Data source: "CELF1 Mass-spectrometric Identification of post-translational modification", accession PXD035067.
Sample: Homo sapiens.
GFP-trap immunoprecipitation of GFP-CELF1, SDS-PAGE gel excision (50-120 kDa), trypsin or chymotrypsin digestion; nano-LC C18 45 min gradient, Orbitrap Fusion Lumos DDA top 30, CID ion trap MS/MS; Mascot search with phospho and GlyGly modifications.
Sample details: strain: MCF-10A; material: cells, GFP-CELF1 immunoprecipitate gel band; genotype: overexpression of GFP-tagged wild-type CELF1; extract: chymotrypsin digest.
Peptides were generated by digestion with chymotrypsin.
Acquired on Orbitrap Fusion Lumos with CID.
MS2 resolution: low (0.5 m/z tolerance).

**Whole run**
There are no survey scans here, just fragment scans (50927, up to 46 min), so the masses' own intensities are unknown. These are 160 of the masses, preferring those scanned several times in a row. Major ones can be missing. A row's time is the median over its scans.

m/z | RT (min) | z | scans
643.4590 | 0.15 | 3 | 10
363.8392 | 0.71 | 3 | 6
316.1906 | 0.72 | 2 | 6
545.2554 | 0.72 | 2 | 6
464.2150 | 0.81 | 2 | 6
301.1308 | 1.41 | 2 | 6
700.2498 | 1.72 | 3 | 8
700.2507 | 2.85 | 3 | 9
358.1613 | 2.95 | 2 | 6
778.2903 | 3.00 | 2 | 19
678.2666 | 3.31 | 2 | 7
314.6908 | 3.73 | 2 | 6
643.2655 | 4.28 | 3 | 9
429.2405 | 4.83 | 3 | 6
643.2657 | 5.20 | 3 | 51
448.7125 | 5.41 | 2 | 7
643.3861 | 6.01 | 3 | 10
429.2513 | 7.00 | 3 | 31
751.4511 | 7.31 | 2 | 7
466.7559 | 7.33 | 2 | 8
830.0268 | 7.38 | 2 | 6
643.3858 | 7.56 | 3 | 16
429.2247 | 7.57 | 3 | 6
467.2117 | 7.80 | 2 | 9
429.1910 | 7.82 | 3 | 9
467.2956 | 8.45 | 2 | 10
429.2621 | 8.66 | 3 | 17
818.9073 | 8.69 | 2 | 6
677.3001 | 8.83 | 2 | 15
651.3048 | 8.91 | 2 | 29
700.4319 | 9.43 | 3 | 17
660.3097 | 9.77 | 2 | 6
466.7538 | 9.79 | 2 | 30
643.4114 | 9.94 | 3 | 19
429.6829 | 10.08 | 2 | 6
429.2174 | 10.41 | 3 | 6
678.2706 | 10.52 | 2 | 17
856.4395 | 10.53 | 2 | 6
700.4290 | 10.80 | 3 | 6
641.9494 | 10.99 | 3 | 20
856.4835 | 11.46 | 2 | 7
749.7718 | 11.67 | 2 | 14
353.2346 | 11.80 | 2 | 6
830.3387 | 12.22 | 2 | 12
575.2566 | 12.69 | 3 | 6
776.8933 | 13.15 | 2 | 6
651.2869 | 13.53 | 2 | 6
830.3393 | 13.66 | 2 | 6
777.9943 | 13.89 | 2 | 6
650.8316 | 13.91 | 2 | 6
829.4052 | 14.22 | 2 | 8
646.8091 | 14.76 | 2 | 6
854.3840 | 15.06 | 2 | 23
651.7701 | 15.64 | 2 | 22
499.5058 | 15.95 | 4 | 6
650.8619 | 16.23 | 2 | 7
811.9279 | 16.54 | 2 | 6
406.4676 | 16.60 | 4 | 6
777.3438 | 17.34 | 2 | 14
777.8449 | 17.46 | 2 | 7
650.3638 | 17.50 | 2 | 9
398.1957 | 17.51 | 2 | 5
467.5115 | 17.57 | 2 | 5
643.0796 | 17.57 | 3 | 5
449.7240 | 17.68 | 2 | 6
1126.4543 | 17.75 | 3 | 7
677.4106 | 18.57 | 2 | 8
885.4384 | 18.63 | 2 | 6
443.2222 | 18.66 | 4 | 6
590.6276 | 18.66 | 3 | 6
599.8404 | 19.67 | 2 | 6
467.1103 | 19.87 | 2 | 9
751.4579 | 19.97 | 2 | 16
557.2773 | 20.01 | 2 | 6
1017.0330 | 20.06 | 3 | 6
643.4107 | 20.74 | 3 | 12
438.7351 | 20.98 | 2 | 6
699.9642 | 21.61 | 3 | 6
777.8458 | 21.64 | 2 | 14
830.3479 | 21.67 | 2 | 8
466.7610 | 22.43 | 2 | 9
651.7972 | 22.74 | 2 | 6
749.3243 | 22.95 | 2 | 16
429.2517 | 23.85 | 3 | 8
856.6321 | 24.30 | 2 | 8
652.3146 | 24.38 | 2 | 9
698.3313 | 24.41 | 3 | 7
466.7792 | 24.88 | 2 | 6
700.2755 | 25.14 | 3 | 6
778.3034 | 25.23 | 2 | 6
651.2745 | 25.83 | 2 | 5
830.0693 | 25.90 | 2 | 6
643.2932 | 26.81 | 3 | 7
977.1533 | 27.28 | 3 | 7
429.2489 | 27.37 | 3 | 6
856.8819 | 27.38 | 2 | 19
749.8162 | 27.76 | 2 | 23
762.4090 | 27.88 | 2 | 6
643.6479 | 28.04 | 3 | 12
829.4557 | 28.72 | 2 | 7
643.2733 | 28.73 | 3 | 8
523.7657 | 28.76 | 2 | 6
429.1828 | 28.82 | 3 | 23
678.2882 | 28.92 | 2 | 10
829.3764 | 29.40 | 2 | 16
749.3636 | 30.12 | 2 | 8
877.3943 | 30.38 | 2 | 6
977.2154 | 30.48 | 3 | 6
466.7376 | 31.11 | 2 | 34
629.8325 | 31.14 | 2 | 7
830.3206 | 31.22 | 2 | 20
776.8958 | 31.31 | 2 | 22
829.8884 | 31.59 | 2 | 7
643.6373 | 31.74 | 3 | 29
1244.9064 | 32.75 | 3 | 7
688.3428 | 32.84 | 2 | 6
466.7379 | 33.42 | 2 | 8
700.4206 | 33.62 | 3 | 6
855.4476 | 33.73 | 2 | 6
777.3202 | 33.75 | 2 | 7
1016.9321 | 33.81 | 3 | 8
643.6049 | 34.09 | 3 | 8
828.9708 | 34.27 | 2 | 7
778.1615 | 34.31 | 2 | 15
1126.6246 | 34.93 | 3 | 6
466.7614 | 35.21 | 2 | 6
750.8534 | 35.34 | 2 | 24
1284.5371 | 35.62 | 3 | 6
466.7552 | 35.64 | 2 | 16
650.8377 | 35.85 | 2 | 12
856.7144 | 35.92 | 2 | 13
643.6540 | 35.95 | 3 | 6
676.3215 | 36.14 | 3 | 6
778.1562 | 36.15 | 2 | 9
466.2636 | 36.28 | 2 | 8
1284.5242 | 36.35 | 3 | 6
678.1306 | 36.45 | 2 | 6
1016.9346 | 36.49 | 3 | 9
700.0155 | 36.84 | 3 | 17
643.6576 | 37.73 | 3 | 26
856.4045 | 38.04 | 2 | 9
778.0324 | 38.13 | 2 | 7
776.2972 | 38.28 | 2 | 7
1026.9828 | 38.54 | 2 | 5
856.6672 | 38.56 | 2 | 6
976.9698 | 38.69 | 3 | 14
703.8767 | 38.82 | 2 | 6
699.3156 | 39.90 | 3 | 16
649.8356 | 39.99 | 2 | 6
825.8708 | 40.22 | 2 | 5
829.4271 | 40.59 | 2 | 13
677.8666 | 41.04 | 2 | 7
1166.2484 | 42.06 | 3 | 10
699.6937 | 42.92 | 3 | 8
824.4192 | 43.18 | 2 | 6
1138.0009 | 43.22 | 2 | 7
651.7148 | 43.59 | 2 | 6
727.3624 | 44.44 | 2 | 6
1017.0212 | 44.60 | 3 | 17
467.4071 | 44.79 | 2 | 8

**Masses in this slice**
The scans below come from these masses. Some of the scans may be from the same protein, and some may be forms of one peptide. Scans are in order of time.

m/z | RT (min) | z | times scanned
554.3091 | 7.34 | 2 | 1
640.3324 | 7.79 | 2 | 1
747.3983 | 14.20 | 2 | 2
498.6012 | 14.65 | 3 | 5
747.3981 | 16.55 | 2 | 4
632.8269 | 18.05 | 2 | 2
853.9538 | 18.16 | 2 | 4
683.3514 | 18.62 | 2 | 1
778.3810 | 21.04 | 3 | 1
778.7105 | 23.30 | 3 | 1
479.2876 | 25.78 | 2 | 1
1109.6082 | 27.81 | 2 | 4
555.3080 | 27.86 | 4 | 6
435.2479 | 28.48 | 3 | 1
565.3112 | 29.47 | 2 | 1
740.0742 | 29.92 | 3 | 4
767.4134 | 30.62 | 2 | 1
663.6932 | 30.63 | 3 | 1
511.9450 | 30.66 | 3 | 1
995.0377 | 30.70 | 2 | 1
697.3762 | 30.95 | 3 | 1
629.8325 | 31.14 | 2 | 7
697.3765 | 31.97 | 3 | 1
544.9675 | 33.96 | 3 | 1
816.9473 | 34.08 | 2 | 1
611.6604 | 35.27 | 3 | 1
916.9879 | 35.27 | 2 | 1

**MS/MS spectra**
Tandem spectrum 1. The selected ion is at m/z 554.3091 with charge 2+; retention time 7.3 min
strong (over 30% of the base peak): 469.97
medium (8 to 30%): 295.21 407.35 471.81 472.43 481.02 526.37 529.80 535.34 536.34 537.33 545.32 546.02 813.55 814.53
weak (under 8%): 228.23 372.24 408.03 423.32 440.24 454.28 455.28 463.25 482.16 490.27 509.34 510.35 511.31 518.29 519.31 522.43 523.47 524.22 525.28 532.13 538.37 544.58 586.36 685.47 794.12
Annotation: {"b8^2": 481.02, "b7": 813.55, "y2": 295.21, "p-H2O^2": 545.32, "b7^2": 407.35, "b7 M+1": 814.53, "y4": 522.43, "b6": 685.47, "y8^2": 490.27, "b5": 586.36, "y3": 423.32, "y4 M+1": 523.47}
First choice: KTRAEVKFE [almost certain, 99%]
Source protein: Green fluorescent protein (GFP, P42212, Aequorea victoria)

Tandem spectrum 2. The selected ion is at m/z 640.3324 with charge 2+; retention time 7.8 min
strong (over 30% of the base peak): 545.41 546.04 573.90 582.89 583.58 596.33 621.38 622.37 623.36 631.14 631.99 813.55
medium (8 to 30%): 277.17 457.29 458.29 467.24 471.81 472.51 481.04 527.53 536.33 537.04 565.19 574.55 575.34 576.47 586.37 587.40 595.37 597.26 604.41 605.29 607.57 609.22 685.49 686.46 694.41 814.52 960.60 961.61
Relative to scan 1, this peptide measures about 172.05 Da heavier. Shared peaks include that scan's b5, b6, b7 and b8^2. Shifted by that mass, divided by the ion's charge: that scan's y2 to 467.24 (y4 here), y3 to 595.37 (y5 here), y4 to 694.41 (y6 here), y8^2 to 576.47 (y10^2 here).
Annotation: {"b9^2": 545.41, "b7": 813.55, "p-H2O^2": 631.14, "b10^2": 573.90, "b5": 586.37, "b7 M+1": 814.52, "b6": 685.49, "b8^2": 481.04, "y5": 595.37, "y10^2": 576.47, "b8": 960.60, "y6": 694.41, "y4": 467.24, "b8 M+1": 961.61, "b4": 457.29, "b5 M+1": 587.40, "b6 M+1": 686.46}
First choice: KTRAEVKFEGD [almost certain, 99%]
Source protein: Green fluorescent protein (GFP, P42212, Aequorea victoria)

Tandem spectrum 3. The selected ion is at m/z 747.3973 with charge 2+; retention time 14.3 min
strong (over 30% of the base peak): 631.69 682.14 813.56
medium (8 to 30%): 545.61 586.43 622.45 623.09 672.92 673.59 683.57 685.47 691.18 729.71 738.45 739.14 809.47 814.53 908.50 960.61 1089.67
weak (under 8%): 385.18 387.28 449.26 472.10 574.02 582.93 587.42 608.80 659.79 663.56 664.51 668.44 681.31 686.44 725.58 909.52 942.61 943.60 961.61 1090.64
Compared with scan 2, the neutral mass is about 214.13 Da heavier. Recurring here: that scan's b5, b6, b7, b8 and b9^2. Shifted by that mass, divided by the ion's charge: that scan's y4 to 681.31 (y6 here), y5 to 809.47 (y7 here), y6 to 908.50 (y8 here), y10^2 to 683.57 (y12^2 here).
Annotation: {"b11^2": 631.69, "b12^2": 682.14, "b7": 813.56, "b9^2": 545.61, "p-H2O^2": 738.45, "b5": 586.43, "b6": 685.47, "b8": 960.61, "y12^2": 683.57, "b9": 1089.67, "b7 M+1": 814.53, "y8": 908.50, "y7": 809.47, "b8 M+1": 961.61, "y6": 681.31, "b8-H2O": 942.61, "b6 M+1": 686.44, "b5 M+1": 587.42, "y8 M+1": 909.52, "y4-H2O": 387.28, "b6-NH3": 668.44}
First choice: KTRAEVKFEGDTL [almost certain, 99%]
Source protein: Green fluorescent protein (GFP, P42212, Aequorea victoria)

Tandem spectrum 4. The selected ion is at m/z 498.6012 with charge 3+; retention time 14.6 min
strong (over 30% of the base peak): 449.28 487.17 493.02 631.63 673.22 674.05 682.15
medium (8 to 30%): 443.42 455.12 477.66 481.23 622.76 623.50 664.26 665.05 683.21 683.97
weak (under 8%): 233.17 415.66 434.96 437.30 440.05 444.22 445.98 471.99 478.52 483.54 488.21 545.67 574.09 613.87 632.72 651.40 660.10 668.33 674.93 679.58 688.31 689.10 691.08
Annotation: {"p-H2O^3": 493.02, "b12^2": 682.15, "b11^2": 631.63, "y8^2 or b12^3": 455.12, "b11-H2O^2 or b11-NH3^2": 622.76, "b8^2": 481.23, "y2": 233.17}
First choice: KTRAEVKFEGDTL [almost certain, 99%]
Source protein: Green fluorescent protein (GFP, P42212, Aequorea victoria)

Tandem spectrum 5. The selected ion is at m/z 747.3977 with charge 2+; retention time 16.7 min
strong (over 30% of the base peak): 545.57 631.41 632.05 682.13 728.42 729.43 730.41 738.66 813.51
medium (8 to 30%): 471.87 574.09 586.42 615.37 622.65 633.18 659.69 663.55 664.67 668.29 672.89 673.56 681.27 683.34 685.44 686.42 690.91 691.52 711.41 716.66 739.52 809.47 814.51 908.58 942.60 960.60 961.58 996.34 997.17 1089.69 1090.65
The same precursor as scan 3, but 2 min later. The peaks in common include scan 3's b8, b9, b9^2, b11^2, b12^2, y6, y7 and y8.
Annotation: {"b11^2": 631.41, "p-H2O^2": 738.66, "b12^2": 682.13, "b7": 813.51, "b9^2": 545.57, "b6": 685.44, "b5": 586.42, "b8": 960.60, "b9": 1089.69, "b7 M+1": 814.51, "y8": 908.58, "y7": 809.47, "y6": 681.27, "b8-H2O": 942.60, "b8 M+1": 961.58, "b9 M+1": 1090.65, "b6 M+1": 686.42}
First choice: KTRAEVKFEGDTL [almost certain, 99%]
Source protein: Green fluorescent protein (GFP, P42212, Aequorea victoria)

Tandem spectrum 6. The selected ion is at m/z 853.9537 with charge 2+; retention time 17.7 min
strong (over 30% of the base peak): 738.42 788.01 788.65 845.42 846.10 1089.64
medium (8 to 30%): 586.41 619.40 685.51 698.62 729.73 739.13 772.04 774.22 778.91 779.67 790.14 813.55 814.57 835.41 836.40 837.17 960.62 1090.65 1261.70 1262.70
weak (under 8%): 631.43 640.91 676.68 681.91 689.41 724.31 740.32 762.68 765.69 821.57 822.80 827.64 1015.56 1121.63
Against scan 5, the neutral mass is about 213.11 Da heavier. Shared peaks include that scan's b5, b6, b7, b8, b9, b11^2 and b12^2. Shifted by that mass: scan 5's y8 to 1121.63 (y10 here).
Annotation: {"b14^2": 788.01, "p-H2O^2": 845.42, "b9": 1089.64, "b13^2": 738.42, "b11": 1261.70, "b7": 813.55, "b9 M+1": 1090.65, "b6": 685.51, "b11 M+1": 1262.70, "y14^2": 790.14, "b5": 586.41, "b7 M+1": 814.57, "b8": 960.62, "b11^2": 631.43, "b12^2": 681.91, "y10": 1121.63}
First choice: KTRAEVKFEGDTLVN [almost certain, 99%]
Source protein: Green fluorescent protein (GFP, P42212, Aequorea victoria)

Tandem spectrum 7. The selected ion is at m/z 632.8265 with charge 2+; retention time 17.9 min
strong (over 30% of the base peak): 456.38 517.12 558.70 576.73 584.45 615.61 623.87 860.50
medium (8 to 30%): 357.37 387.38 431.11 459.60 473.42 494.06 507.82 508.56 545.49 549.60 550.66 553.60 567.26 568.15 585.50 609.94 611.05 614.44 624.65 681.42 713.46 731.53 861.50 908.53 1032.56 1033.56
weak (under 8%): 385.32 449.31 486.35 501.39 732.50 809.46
Compared with scan 3, the neutral mass is about 229.14 Da lighter. The peaks in common include scan 3's y6, y7 and y8. Moved by the same mass: that scan's b5 to 357.37 (b3 here), b6 to 456.38 (b4 here), b7 to 584.45 (b5 here), b8 to 731.53 (b6 here), b9 to 860.50 (b7 here).
Annotation: {"b9^2": 517.12, "b5": 584.45, "b7": 860.50, "p-H2O^2": 623.87, "b4": 456.38, "b3": 357.37, "b7 M+1": 861.50, "b6": 731.53, "b9": 1032.56, "b5 M+1": 585.50, "y6": 681.42, "y8": 908.53, "b6-H2O": 713.46, "y4-H2O": 387.38, "b9 M+1": 1033.56, "b6 M+1": 732.50, "y7": 809.46}
First choice: RAEVKFEGDTL [almost certain, 99%]
Source protein: Green fluorescent protein (GFP, P42212, Aequorea victoria)

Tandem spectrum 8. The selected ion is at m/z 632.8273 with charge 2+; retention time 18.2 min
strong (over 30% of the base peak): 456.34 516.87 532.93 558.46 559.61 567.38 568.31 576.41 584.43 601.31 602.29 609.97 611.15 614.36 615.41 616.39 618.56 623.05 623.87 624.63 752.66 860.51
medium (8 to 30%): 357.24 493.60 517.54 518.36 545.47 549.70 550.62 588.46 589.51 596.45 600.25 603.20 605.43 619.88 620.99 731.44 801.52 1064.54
The same precursor as scan 7 and at about the same time. Recurring here: scan 7's b3, b4, b5, b6 and b7.
Annotation: {"p-H2O^2": 623.87, "b10^2 or b5-NH3": 567.38, "b5": 584.43, "b7": 860.51, "b4": 456.34, "b3": 357.24, "b6": 731.44}
First choice: RAEVKFEGDTL [almost certain, 99%]
Source protein: Green fluorescent protein (GFP, P42212, Aequorea victoria)

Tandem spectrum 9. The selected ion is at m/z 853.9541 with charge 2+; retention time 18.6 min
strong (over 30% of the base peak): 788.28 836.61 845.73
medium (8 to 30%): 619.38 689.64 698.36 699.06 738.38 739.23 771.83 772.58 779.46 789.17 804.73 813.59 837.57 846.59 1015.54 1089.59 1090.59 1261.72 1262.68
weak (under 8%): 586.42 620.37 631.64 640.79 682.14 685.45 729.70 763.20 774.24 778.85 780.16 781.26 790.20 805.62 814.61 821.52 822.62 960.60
Same precursor as scan 6. Shared peaks include scan 6's b5, b6, b7, b8, b9, b11 and b14^2.
Annotation: {"b14^2": 788.28, "b9": 1089.59, "b9 M+1": 1090.59, "b11": 1261.72, "b7": 813.59, "b11 M+1": 1262.68, "b6": 685.45, "b5": 586.42, "b7 M+1": 814.61, "b8": 960.60}
First choice: KTRAEVKFEGDTLVN [almost certain, 99%]
Source protein: Green fluorescent protein (GFP, P42212, Aequorea victoria)

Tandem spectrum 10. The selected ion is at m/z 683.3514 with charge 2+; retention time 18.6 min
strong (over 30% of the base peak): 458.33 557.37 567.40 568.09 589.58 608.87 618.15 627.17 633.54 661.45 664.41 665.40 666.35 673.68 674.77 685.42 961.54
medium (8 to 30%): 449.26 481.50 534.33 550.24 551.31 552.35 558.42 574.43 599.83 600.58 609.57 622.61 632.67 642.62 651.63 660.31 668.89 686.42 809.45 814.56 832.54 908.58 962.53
Relative to scan 8, the neutral mass is about 101.05 Da heavier. Shifted by that mass: scan 8's b3 to 458.33 (b4 here), b4 to 557.37 (b5 here), b5 to 685.42 (b6 here), b6 to 832.54 (b7 here), b7 to 961.54 (b8 here).
Annotation: {"p-H2O^2": 674.77, "b5": 557.37, "b4": 458.33, "b6": 685.42, "b8": 961.54, "y8": 908.58, "b7": 832.54, "b8^2": 481.50, "b7-H2O": 814.56, "b8 M+1": 962.53, "y7": 809.45, "b6 M+1": 686.42, "y5": 534.33}
First choice: TRAEVKFEGDTL [almost certain, 99%]
Source protein: Green fluorescent protein (GFP, P42212, Aequorea victoria)

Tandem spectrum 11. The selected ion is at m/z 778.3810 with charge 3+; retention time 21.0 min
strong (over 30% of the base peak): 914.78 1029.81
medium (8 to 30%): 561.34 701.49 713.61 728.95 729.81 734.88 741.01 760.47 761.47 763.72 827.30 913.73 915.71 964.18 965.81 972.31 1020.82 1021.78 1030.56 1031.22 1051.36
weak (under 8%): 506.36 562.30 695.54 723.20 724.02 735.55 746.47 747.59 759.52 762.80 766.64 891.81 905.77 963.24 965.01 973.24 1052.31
Annotation: {"y18^2": 1029.81, "y16^2": 914.78, "y17^2": 972.31, "b19^3": 734.88, "b18^2 or b9-H2O": 1051.36, "b12^2": 713.61, "b14^2": 827.30, "b4": 506.36, "b13^2": 762.80, "y13^2": 747.59}
First choice: FKDDGNYKTRAEVKFEGDTL [highly likely, 90%]
Source protein: Green fluorescent protein (GFP, P42212, Aequorea victoria)

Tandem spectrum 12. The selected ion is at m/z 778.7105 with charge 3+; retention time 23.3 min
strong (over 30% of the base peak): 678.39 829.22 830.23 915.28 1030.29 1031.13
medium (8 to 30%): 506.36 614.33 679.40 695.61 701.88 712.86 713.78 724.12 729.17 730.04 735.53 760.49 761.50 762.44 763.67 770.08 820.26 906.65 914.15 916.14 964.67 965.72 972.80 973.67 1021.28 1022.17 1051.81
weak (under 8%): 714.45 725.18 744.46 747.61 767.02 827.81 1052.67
Relative to scan 11, the neutral mass is about 0.99 Da heavier. Recurring here: that scan's b4, y13^2, y16^2, y17^2 and y18^2.
Annotation: {"y14^2": 829.22, "y18^2": 1030.29, "y16^2": 915.28, "b6": 678.39, "y19^3": 730.04, "y17^2": 972.80, "b6 M+1": 679.40, "b16^2": 965.72, "b18^2": 1051.81, "b13^2": 763.67, "b4": 506.36, "b14^2": 827.81, "y13^2": 747.61}
First choice: FKDDGN[Deamidated]YKTRAEVKFEGDTL [highly likely, 95%]
Source protein: Green fluorescent protein (GFP, P42212, Aequorea victoria)

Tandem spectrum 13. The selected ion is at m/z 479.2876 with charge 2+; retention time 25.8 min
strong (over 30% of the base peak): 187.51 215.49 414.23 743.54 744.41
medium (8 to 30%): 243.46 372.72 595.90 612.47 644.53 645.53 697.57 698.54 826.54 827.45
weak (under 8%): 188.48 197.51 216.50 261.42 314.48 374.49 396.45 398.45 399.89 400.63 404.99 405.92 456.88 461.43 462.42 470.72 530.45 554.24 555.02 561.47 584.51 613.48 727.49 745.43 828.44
Annotation: {"y6": 743.54, "b7^2": 414.23, "y6 M+1": 744.41, "a2": 187.51, "b2": 215.49, "y5": 644.53, "b6": 697.57, "b7": 826.54, "b7 M+1": 827.45, "b6 M+1": 698.54, "y5 M+1": 645.53, "y6^2": 372.72, "b3": 314.48, "b5": 584.51, "y2": 261.42, "y4": 530.45, "y3": 374.49}
First choice: TLVNRIEL [almost certain, 99%]
Source protein: Green fluorescent protein (GFP, P42212, Aequorea victoria)

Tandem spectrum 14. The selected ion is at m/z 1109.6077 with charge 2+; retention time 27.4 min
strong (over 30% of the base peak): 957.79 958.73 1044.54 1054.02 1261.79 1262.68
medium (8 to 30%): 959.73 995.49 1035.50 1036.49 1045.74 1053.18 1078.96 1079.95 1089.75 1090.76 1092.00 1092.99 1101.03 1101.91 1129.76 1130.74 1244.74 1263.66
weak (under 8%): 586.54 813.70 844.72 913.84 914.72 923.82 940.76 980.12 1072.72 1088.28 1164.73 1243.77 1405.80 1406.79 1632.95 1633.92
Relative to scan 9, the neutral mass is about 511.31 Da heavier. Shared peaks include that scan's b5, b7, b9 and b11.
Annotation: {"y8": 957.79, "b11": 1261.79, "b11 M+1": 1262.68, "y8 M+1": 958.73, "b18^2": 1044.54, "y10": 1129.76, "b9": 1089.75, "y10 M+1": 1130.74, "p-H2O^2": 1101.03, "y17^2": 995.49, "b9 M+1": 1090.76, "b11-NH3": 1244.74, "y8-NH3": 940.76, "y14": 1632.95, "y14 M+1": 1633.92, "y12": 1405.80, "b5": 586.54, "b11-H2O": 1243.77, "b7": 813.70, "y12 M+1": 1406.79}
First choice: KTRAEVKFEGDTLVNRIEL [almost certain, 99%]
Source protein: Green fluorescent protein (GFP, P42212, Aequorea victoria)

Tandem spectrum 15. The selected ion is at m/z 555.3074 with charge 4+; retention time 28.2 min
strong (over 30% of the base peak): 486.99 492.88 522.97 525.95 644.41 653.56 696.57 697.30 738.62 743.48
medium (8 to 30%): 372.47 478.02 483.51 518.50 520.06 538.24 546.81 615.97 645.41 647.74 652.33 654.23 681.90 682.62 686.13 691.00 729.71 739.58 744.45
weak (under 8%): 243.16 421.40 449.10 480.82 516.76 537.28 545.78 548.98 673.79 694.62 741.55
Relative to scan 13, the neutral mass is about 1260.64 Da heavier. The peaks in common include that scan's y5, y6 and y6^2.
Annotation: {"b18^3": 696.57, "b13^2": 738.62, "b13^3": 492.88, "b17^3": 653.56, "y5": 644.41, "b14^3": 525.95, "y6": 743.48, "y5 M+1": 645.41, "b16^3": 615.97, "y6^2": 372.47, "y6 M+1": 744.45, "b12^2": 681.90, "y2-H2O": 243.16, "b8^2": 480.82, "b11^3": 421.40}
First choice: KTRAEVKFEGDTLVNRIEL [almost certain, 99%]
Source protein: Green fluorescent protein (GFP, P42212, Aequorea victoria)

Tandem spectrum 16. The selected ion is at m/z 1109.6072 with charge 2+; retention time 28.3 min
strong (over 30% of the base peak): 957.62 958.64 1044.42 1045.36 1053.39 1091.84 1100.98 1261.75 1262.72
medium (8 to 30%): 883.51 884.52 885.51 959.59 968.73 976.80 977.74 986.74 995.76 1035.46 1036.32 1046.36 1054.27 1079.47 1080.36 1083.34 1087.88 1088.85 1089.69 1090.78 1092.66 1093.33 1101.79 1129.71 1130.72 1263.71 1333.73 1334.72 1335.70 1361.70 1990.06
Same precursor as scan 14. The peaks in common include scan 14's b9, b11, b18^2, y8 and y10.
Annotation: {"y8": 957.62, "b11": 1261.75, "b18^2": 1044.42, "b11 M+1": 1262.72, "y8 M+1": 958.64, "p-H2O^2": 1100.98, "y10": 1129.71, "b9": 1089.69, "b9 M+1": 1090.78, "y10 M+1": 1130.72}
First choice: KTRAEVKFEGDTLVNRIEL [about even, 60%]
Source protein: Green fluorescent protein (GFP, P42212, Aequorea victoria), if the peptide is right

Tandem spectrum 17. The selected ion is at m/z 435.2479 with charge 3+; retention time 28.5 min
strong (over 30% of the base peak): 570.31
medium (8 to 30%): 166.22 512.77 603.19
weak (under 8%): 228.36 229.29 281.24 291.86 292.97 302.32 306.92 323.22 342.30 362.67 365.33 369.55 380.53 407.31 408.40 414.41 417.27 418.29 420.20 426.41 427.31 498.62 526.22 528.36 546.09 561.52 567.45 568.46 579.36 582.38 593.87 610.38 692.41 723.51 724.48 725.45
Annotation: {"b10^2": 570.31, "y10^2": 603.19, "b9^2": 512.77, "y1": 166.22, "y9^2": 546.09, "b5^2": 306.92, "y6": 692.41, "b6": 725.45, "y5": 579.36}
First choice: VNRIELKGIDF [almost certain, 99%]
Source protein: Green fluorescent protein (GFP, P42212, Aequorea victoria)

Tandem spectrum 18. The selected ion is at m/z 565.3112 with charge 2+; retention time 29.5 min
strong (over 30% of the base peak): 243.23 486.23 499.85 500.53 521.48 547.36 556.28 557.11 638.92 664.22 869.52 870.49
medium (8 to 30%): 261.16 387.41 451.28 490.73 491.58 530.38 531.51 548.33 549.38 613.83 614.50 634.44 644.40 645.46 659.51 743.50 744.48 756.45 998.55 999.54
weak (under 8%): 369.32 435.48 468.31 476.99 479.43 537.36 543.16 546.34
Relative to scan 13, the neutral mass is about 172.05 Da heavier. Shared peaks include scan 13's y2, y4, y5 and y6. Shifted by that mass: scan 13's b2 to 387.41 (b4 here), b3 to 486.23 (b5 here), b5 to 756.45 (b7 here), b6 to 869.52 (b8 here), b7 to 998.55 (b9 here).
Annotation: {"b9^2": 499.85, "b8": 869.52, "p-H2O^2": 556.28, "b5": 486.23, "b8 M+1": 870.49, "y5": 644.40, "y6": 743.50, "y4": 530.38, "b9": 998.55, "y2": 261.16, "b7": 756.45, "b9 M+1": 999.54, "y5 M+1": 645.46, "y6 M+1": 744.48, "b4": 387.41, "b5-H2O": 468.31, "b8^2": 435.48, "b4-H2O": 369.32, "y8^2": 479.43}
First choice: GDTLVNRIEL [almost certain, 99%]
Source protein: Green fluorescent protein (GFP, P42212, Aequorea victoria)

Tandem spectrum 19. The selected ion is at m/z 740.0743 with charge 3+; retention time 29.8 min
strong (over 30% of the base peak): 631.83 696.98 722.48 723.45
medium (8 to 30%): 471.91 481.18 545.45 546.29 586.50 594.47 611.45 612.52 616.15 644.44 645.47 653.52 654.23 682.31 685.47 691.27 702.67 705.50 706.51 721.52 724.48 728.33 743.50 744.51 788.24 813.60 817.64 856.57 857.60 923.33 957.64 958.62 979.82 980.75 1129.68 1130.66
Same neutral mass as scan 14, in a different charge state, but 2 min later. Recurring here: scan 14's b5, b7, y8 and y10.
Annotation: {"b11^2": 631.83, "y8": 957.64, "y5": 644.44, "y6": 743.50, "b14^2": 788.24, "b17^2": 979.82, "y10": 1129.68, "y8 M+1": 958.62, "b9^2": 545.45, "b7": 813.60, "b6": 685.47, "y10 M+1": 1130.66, "y7": 856.57, "b5": 586.50, "b16^2": 923.33, "y5 M+1": 645.47}
First choice: KTRAEVKFEGDTLVNRIEL [almost certain, 99%]
Source protein: Green fluorescent protein (GFP, P42212, Aequorea victoria)

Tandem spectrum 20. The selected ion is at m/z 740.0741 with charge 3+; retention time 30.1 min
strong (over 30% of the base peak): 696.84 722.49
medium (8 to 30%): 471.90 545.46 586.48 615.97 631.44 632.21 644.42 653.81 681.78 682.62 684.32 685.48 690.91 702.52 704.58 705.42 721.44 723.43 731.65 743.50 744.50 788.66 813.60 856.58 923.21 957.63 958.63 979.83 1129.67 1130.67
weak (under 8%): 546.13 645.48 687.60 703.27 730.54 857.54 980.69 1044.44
Same neutral mass as scan 15, at another charge, but 2 min later. Recurring here: scan 15's b12^2, b18^3, y5 and y6.
Annotation: {"b18^3": 696.84, "y8": 957.63, "y5": 644.42, "b11^2": 631.44, "b17^2": 979.83, "y6": 743.50, "y10": 1129.67, "y7": 856.58, "b9^2": 545.46, "b6": 685.48, "y8 M+1": 958.63, "b7": 813.60, "b12^2": 681.78, "b16^2": 923.21, "b5": 586.48, "y6 M+1": 744.50, "y10 M+1": 1130.67, "y7 M+1": 857.54, "y5 M+1": 645.48, "b18^2": 1044.44}
First choice: KTRAEVKFEGDTLVNRIEL [almost certain, 99%]
Source protein: Green fluorescent protein (GFP, P42212, Aequorea victoria)

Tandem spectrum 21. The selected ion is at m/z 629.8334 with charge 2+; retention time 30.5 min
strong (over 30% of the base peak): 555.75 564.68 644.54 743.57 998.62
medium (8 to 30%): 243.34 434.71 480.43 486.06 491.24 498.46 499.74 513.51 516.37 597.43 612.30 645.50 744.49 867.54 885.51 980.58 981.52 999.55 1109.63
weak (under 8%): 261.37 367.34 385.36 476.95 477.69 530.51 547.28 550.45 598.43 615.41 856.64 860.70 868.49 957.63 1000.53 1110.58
Against scan 18, this peptide measures about 129.04 Da heavier. The peaks in common include that scan's y2, y4, y5 and y6. Shifted by that mass, divided by the ion's charge: that scan's b4 to 516.37 (b5 here), b5 to 615.41 (b6 here), b7 to 885.51 (b8 here), b8 to 998.62 (b9 here), b9^2 to 564.68 (b10^2 here).
Annotation: {"b10^2": 564.68, "b9": 998.62, "y6": 743.57, "y5": 644.54, "b9-H2O": 980.58, "b9 M+1": 999.55, "b5-H2O": 498.46, "y2-H2O": 243.34, "b6-H2O": 597.43, "y6 M+1": 744.49, "b9-H2O M+1": 981.52, "b5": 516.37, "y5 M+1": 645.50, "b8-H2O": 867.54, "b10-H2O": 1109.63, "b8": 885.51, "b6": 615.41, "y2": 261.37, "y7": 856.64, "y4": 530.51, "b4-H2O": 385.36, "b6-H2O M+1": 598.43, "y8": 957.63}
First choice: EGDTLVNRIEL [almost certain, 99%]
Source protein: Green fluorescent protein (GFP, P42212, Aequorea victoria)

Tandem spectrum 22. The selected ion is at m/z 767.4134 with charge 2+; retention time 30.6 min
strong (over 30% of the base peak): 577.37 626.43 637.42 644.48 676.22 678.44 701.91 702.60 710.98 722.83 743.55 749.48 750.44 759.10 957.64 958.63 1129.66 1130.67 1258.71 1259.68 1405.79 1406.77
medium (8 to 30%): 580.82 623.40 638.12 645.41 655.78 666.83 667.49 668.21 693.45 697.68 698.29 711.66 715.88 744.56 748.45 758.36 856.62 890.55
Compared with scan 21, the neutral mass is about 275.16 Da heavier. Shared peaks include scan 21's y5, y6, y7 and y8. Moved by the same mass, divided by the ion's charge: that scan's b6 to 890.55 (b8 here), b10^2 to 701.91 (b12^2 here).
Annotation: {"y8": 957.64, "b12^2": 701.91, "y10": 1129.66, "y11": 1258.71, "y12": 1405.79, "b5": 577.37, "y5": 644.48, "y8 M+1": 958.63, "y6": 743.55, "y12 M+1": 1406.77, "b11^2": 637.42, "y11 M+1": 1259.68, "y10 M+1": 1130.67, "b6": 678.44, "y7": 856.62, "b10^2": 580.82, "b8": 890.55, "y6 M+1": 744.56, "p-H2O^2": 758.36, "y5 M+1": 645.41}
First choice: KFEGDTLVNRIEL [almost certain, 99%]
Source protein: Green fluorescent protein (GFP, P42212, Aequorea victoria)

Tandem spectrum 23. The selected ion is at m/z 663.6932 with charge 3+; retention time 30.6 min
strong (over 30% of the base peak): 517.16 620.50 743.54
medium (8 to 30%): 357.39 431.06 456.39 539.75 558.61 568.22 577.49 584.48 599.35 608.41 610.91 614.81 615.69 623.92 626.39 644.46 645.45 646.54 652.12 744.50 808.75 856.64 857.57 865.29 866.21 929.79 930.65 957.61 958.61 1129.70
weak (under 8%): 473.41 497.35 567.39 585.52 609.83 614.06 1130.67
Against scan 20, this peptide measures about 229.14 Da lighter. The peaks in common include that scan's y5, y6, y7, y8 and y10. Shifted by that mass, divided by the ion's charge: scan 20's b6 to 456.39 (b4 here), b7 to 584.48 (b5 here), b9^2 to 431.06 (b7^2 here), b11^2 to 517.16 (b9^2 here), b16^2 to 808.75 (b14^2 here).
Annotation: {"y6": 743.54, "b9^2": 517.16, "b15^2": 865.29, "y5": 644.46, "y8": 957.61, "b16^2": 929.79, "y6 M+1": 744.50, "y7": 856.64, "b5": 584.48, "b4": 456.39, "y5-H2O": 626.39, "b14^2": 808.75, "y8 M+1": 958.61, "y10": 1129.70, "b10-H2O^2": 558.61, "b7^2": 431.06, "b11^2": 623.92, "y7 M+1": 857.57, "y10 M+1": 1130.67, "b5 M+1": 585.52}
First choice: RAEVKFEGDTLVNRIEL [almost certain, 99%]
Source protein: Green fluorescent protein (GFP, P42212, Aequorea victoria)

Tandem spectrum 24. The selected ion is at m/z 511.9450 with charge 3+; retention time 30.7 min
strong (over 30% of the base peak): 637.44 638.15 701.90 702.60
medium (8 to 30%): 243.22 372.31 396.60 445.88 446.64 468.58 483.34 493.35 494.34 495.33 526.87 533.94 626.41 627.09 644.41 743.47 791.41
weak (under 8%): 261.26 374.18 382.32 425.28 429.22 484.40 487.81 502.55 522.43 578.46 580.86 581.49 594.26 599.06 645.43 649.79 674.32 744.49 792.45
The same neutral mass as scan 22, at another charge and at about the same time. The peaks in common include scan 22's b10^2, b11^2, b12^2, y5 and y6.
Annotation: {"b12^2": 701.90, "b11^2": 637.44, "y5": 644.41, "b8^2": 445.88, "b12^3": 468.58, "b7^2": 396.60, "y6": 743.47, "y2-H2O": 243.22, "b7": 791.41, "y5-H2O": 626.41, "y6^2": 372.31, "y5 M+1": 645.43, "b10^2": 580.86, "y2": 261.26, "b7 M+1": 792.45, "y6 M+1": 744.49, "y3": 374.18}
First choice: KFEGDTLVNRIEL [almost certain, 99%]
Source protein: Green fluorescent protein (GFP, P42212, Aequorea victoria)

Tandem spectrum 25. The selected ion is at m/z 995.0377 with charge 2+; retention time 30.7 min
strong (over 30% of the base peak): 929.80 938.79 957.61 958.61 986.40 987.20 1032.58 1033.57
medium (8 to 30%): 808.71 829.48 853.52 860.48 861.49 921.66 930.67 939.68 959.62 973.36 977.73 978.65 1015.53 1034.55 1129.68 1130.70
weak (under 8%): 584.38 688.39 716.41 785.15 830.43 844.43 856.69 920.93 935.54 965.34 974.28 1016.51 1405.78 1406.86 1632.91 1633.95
Same neutral mass as scan 23, in a different charge state and at about the same time. Recurring here: scan 23's b5, b16^2, y7, y8 and y10.
Annotation: {"y8": 957.61, "b9": 1032.58, "b16^2": 929.80, "b9 M+1": 1033.57, "y8 M+1": 958.61, "p-H2O^2": 986.40, "b7": 860.48, "y10": 1129.68, "y10 M+1": 1130.70, "b9-NH3": 1015.53, "b7 M+1": 861.49, "b9-NH3 M+1": 1016.51, "y14": 1632.91, "y12": 1405.78, "b5": 584.38, "y14 M+1": 1633.95, "y7": 856.69, "y12 M+1": 1406.86}
First choice: RAEVKFEGDTLVNRIEL [highly likely, 90%]
Source protein: Green fluorescent protein (GFP, P42212, Aequorea victoria)

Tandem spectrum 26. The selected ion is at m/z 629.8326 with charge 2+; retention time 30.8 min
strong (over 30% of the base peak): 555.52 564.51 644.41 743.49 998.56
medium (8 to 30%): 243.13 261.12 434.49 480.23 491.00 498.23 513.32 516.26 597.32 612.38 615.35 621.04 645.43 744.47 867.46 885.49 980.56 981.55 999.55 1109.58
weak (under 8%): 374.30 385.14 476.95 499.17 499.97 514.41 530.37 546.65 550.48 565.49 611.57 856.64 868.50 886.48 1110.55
The same precursor as scan 21 and at about the same time. The peaks in common include that scan's b8, b9, b10^2, y2, y4, y5, y6 and y7.
Annotation: {"b10^2": 564.51, "b9": 998.56, "b10-H2O^2": 555.52, "y5": 644.41, "y6": 743.49, "b9-H2O": 980.56, "y2-H2O": 243.13, "b9 M+1": 999.55, "p-H2O^2": 621.04, "b5-H2O": 498.23, "b6-H2O": 597.32, "y6 M+1": 744.47, "b6": 615.35, "b5": 516.26, "y5 M+1": 645.43, "b8-H2O": 867.46, "b10-H2O": 1109.58, "b8": 885.49, "y4-NH3": 513.32, "y2": 261.12, "y4": 530.37, "y7": 856.64, "b9^2": 499.97, "b5-H2O M+1": 499.17, "b4-H2O": 385.14, "b8 M+1": 886.48, "y3": 374.30}
First choice: EGDTLVNRIEL [almost certain, 99%]
Source protein: Green fluorescent protein (GFP, P42212, Aequorea victoria)

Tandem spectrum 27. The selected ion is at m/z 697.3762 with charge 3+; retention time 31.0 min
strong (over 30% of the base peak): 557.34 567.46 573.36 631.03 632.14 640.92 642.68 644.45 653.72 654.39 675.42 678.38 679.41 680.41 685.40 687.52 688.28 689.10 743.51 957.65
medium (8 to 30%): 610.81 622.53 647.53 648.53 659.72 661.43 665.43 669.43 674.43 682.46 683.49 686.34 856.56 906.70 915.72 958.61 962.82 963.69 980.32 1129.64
Relative to scan 25, this peptide measures about 101.05 Da heavier. Recurring here: scan 25's y7, y8 and y10. Shifted by that mass, divided by the ion's charge: scan 25's b5 to 685.40 (b6 here), b16^2 to 980.32 (b17^2 here).
Annotation: {"y5": 644.45, "y6": 743.51, "b10^2": 567.46, "b15^3": 573.36, "y8": 957.65, "b6": 685.40, "b5": 557.34, "b16^2": 915.72, "b17^2": 980.32, "b16^3": 610.81, "b12^2": 674.43, "y8 M+1": 958.61, "y7": 856.56, "y10": 1129.64, "b12-H2O^2": 665.43, "b16-H2O^2": 906.70}
First choice: TRAEVKFEGDTLVNRIEL [almost certain, 99%]
Source protein: Green fluorescent protein (GFP, P42212, Aequorea victoria)

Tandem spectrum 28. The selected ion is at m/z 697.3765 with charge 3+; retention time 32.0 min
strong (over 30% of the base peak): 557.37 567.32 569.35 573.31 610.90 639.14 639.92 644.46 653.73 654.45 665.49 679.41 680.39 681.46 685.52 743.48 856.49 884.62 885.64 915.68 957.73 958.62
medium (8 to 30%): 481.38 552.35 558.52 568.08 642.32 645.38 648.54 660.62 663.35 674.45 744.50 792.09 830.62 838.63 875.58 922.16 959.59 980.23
Same precursor as scan 27. Shared peaks include scan 27's b12^2, b15^3, b16^2, b17^2, y5, y6, y7 and y8.
Annotation: {"y8": 957.73, "b16^2": 915.68, "y6": 743.48, "y5": 644.46, "b6": 685.52, "b15^3": 573.31, "b10^2": 567.32, "y7": 856.49, "b5": 557.37, "b8^2": 481.38, "b17^2": 980.23, "y6 M+1": 744.50, "y5 M+1": 645.38, "b12^2": 674.45, "y7-H2O": 838.63}
First choice: TRAEVKFEGDTLVNRIEL [almost certain, 99%]
Source protein: Green fluorescent protein (GFP, P42212, Aequorea victoria)

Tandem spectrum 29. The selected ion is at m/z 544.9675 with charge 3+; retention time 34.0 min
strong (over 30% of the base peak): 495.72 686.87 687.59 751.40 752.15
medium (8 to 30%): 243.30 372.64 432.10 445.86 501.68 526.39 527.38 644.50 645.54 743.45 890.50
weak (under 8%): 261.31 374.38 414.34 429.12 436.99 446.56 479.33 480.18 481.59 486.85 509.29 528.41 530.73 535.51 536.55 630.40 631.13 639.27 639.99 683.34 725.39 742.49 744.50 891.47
Compared with scan 24, this peptide measures about 99.07 Da heavier. Recurring here: scan 24's y2, y3, y5, y6 and y6^2. Shifted by that mass, divided by the ion's charge: that scan's b7 to 890.50 (b8 here), b7^2 to 445.86 (b8^2 here), b8^2 to 495.72 (b9^2 here), b11^2 to 686.87 (b12^2 here), b12^2 to 751.40 (b13^2 here).
Annotation: {"b13^2": 751.40, "b9^2": 495.72, "b12^2": 686.87, "b13^3": 501.68, "y5": 644.50, "y6": 743.45, "b8^2": 445.86, "y6^2": 372.64, "y2-H2O": 243.30, "y5 M+1": 645.54, "b8": 890.50, "y6 M+1": 744.50, "y8^2": 479.33, "y2": 261.31, "b8 M+1": 891.47, "y7^2": 429.12, "y3": 374.38}
First choice: VKFEGDTLVNRIEL [almost certain, 99%]
Source protein: Green fluorescent protein (GFP, P42212, Aequorea victoria)

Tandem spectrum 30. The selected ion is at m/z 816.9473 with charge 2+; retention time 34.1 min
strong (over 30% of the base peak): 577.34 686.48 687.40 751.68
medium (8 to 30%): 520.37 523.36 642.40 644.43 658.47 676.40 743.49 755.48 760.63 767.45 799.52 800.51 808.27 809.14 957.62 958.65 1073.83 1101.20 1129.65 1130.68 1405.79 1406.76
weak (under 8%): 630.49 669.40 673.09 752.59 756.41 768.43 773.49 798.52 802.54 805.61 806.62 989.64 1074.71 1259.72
The same neutral mass as scan 29, in a different charge state and at about the same time. Recurring here: scan 29's b13^2, y5 and y6.
Annotation: {"b13^2": 751.68, "p-H2O^2": 808.27, "y12": 1405.79, "y10": 1129.65, "y8": 957.62, "y6": 743.49, "b6-H2O": 658.47, "y12 M+1": 1406.76, "y5": 644.43, "y8 M+1": 958.65, "b6": 676.40, "y13^2": 767.45, "y10 M+1": 1130.68, "b9": 989.64, "b11": 1259.72}
First choice: VKFEGDTLVNRIEL [almost certain, 99%]
Source protein: Green fluorescent protein (GFP, P42212, Aequorea victoria)

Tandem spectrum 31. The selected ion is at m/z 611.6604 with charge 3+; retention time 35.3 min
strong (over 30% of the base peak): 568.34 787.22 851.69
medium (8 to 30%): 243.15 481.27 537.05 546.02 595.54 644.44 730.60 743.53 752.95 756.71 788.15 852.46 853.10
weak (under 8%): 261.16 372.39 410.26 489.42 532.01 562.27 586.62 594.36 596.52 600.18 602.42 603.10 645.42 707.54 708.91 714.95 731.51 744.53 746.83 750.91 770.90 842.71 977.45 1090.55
Against scan 23, the neutral mass is about 156.10 Da lighter. Shared peaks include scan 23's y5 and y6. Shifted by that mass, divided by the ion's charge: scan 23's b11^2 to 546.02 (b10^2 here), b14^2 to 730.60 (b13^2 here), b15^2 to 787.22 (b14^2 here), b16^2 to 851.69 (b15^2 here).
Annotation: {"b15^2": 851.69, "b14^2": 787.22, "b15^3": 568.34, "b11^2": 595.54, "b10^2": 546.02, "y5": 644.44, "y6": 743.53, "b13^2": 730.60, "y9^2 or b10-H2O^2": 537.05, "y2-H2O": 243.15, "b4-H2O": 410.26, "y2": 261.16, "y6 M+1": 744.53, "y5 M+1": 645.42, "b10": 1090.55, "b9^2": 489.42, "b9": 977.45}
First choice: AEVKFEGDTLVNRIEL [highly likely, 90%]
Source protein: Green fluorescent protein (GFP, P42212, Aequorea victoria)

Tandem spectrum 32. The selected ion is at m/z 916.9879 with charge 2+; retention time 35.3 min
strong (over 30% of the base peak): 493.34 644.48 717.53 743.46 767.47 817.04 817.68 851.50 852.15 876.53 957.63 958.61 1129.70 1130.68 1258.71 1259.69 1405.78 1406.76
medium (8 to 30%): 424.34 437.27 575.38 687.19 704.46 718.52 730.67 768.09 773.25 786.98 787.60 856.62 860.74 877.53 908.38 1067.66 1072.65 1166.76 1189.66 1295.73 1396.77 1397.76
The same neutral mass as scan 31, in a different charge state and at about the same time. Recurring here: scan 31's b13^2, b14^2, b15^2, y5 and y6.
Annotation: {"y12": 1405.78, "y8": 957.63, "y14^2": 817.04, "y10": 1129.70, "y11": 1258.71, "y12 M+1": 1406.76, "b8": 876.53, "y5": 644.48, "y13^2": 767.47, "b15^2": 851.50, "y10 M+1": 1130.68, "y8 M+1": 958.61, "y11 M+1": 1259.69, "y6": 743.46, "b14^2": 786.98, "b13^2": 730.67, "b6": 704.46, "b11": 1189.66, "y9": 1072.65, "p-H2O^2": 908.38, "b5": 575.38, "b8 M+1": 877.53, "y7": 856.62}
First choice: AEVKFEGDTLVNRIEL [almost certain, 99%]
Source protein: Green fluorescent protein (GFP, P42212, Aequorea victoria)

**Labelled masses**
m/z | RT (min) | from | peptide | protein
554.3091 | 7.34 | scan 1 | KTRAEVKFE | GFP
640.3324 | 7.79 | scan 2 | KTRAEVKFEGD | GFP
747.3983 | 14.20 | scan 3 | KTRAEVKFEGDTL | GFP
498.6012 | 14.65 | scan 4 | KTRAEVKFEGDTL | GFP
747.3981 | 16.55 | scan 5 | KTRAEVKFEGDTL | GFP
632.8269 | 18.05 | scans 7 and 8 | RAEVKFEGDTL | GFP
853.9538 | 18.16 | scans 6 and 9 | KTRAEVKFEGDTLVN | GFP
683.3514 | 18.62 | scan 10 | TRAEVKFEGDTL | GFP
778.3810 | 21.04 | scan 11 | FKDDGNYKTRAEVKFEGDTL | GFP
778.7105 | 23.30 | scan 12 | FKDDGN[Deamidated]YKTRAEVKFEGDTL | GFP
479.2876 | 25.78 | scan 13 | TLVNRIEL | GFP
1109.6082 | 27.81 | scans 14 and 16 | KTRAEVKFEGDTLVNRIEL | GFP
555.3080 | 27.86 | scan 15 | KTRAEVKFEGDTLVNRIEL | GFP
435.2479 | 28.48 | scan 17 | VNRIELKGIDF | GFP
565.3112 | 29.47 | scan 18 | GDTLVNRIEL | GFP
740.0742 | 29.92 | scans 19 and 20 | KTRAEVKFEGDTLVNRIEL | GFP
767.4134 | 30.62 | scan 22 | KFEGDTLVNRIEL | GFP
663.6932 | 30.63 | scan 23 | RAEVKFEGDTLVNRIEL | GFP
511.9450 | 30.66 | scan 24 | KFEGDTLVNRIEL | GFP
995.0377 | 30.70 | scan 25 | RAEVKFEGDTLVNRIEL | GFP
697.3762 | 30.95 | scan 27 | TRAEVKFEGDTLVNRIEL | GFP
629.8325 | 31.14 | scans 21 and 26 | EGDTLVNRIEL | GFP
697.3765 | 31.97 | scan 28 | TRAEVKFEGDTLVNRIEL | GFP
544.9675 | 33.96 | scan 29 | VKFEGDTLVNRIEL | GFP
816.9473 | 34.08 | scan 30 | VKFEGDTLVNRIEL | GFP
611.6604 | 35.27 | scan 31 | AEVKFEGDTLVNRIEL | GFP
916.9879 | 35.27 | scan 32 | AEVKFEGDTLVNRIEL | GFP

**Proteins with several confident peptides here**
- Scans 1, 2, 3, 4, 5, 6, 7, 8, 9, 10, 11, 12, 13, 14, 15, 17, 18, 19, 20, 21, 22, 23, 24, 25, 26, 27, 28, 29, 30, 31 and 32: 17 peptides of Green fluorescent protein (GFP, P42212, Aequorea victoria). These scans cover residues 100-130 of its 238 residues. Scan 16 may belong here too.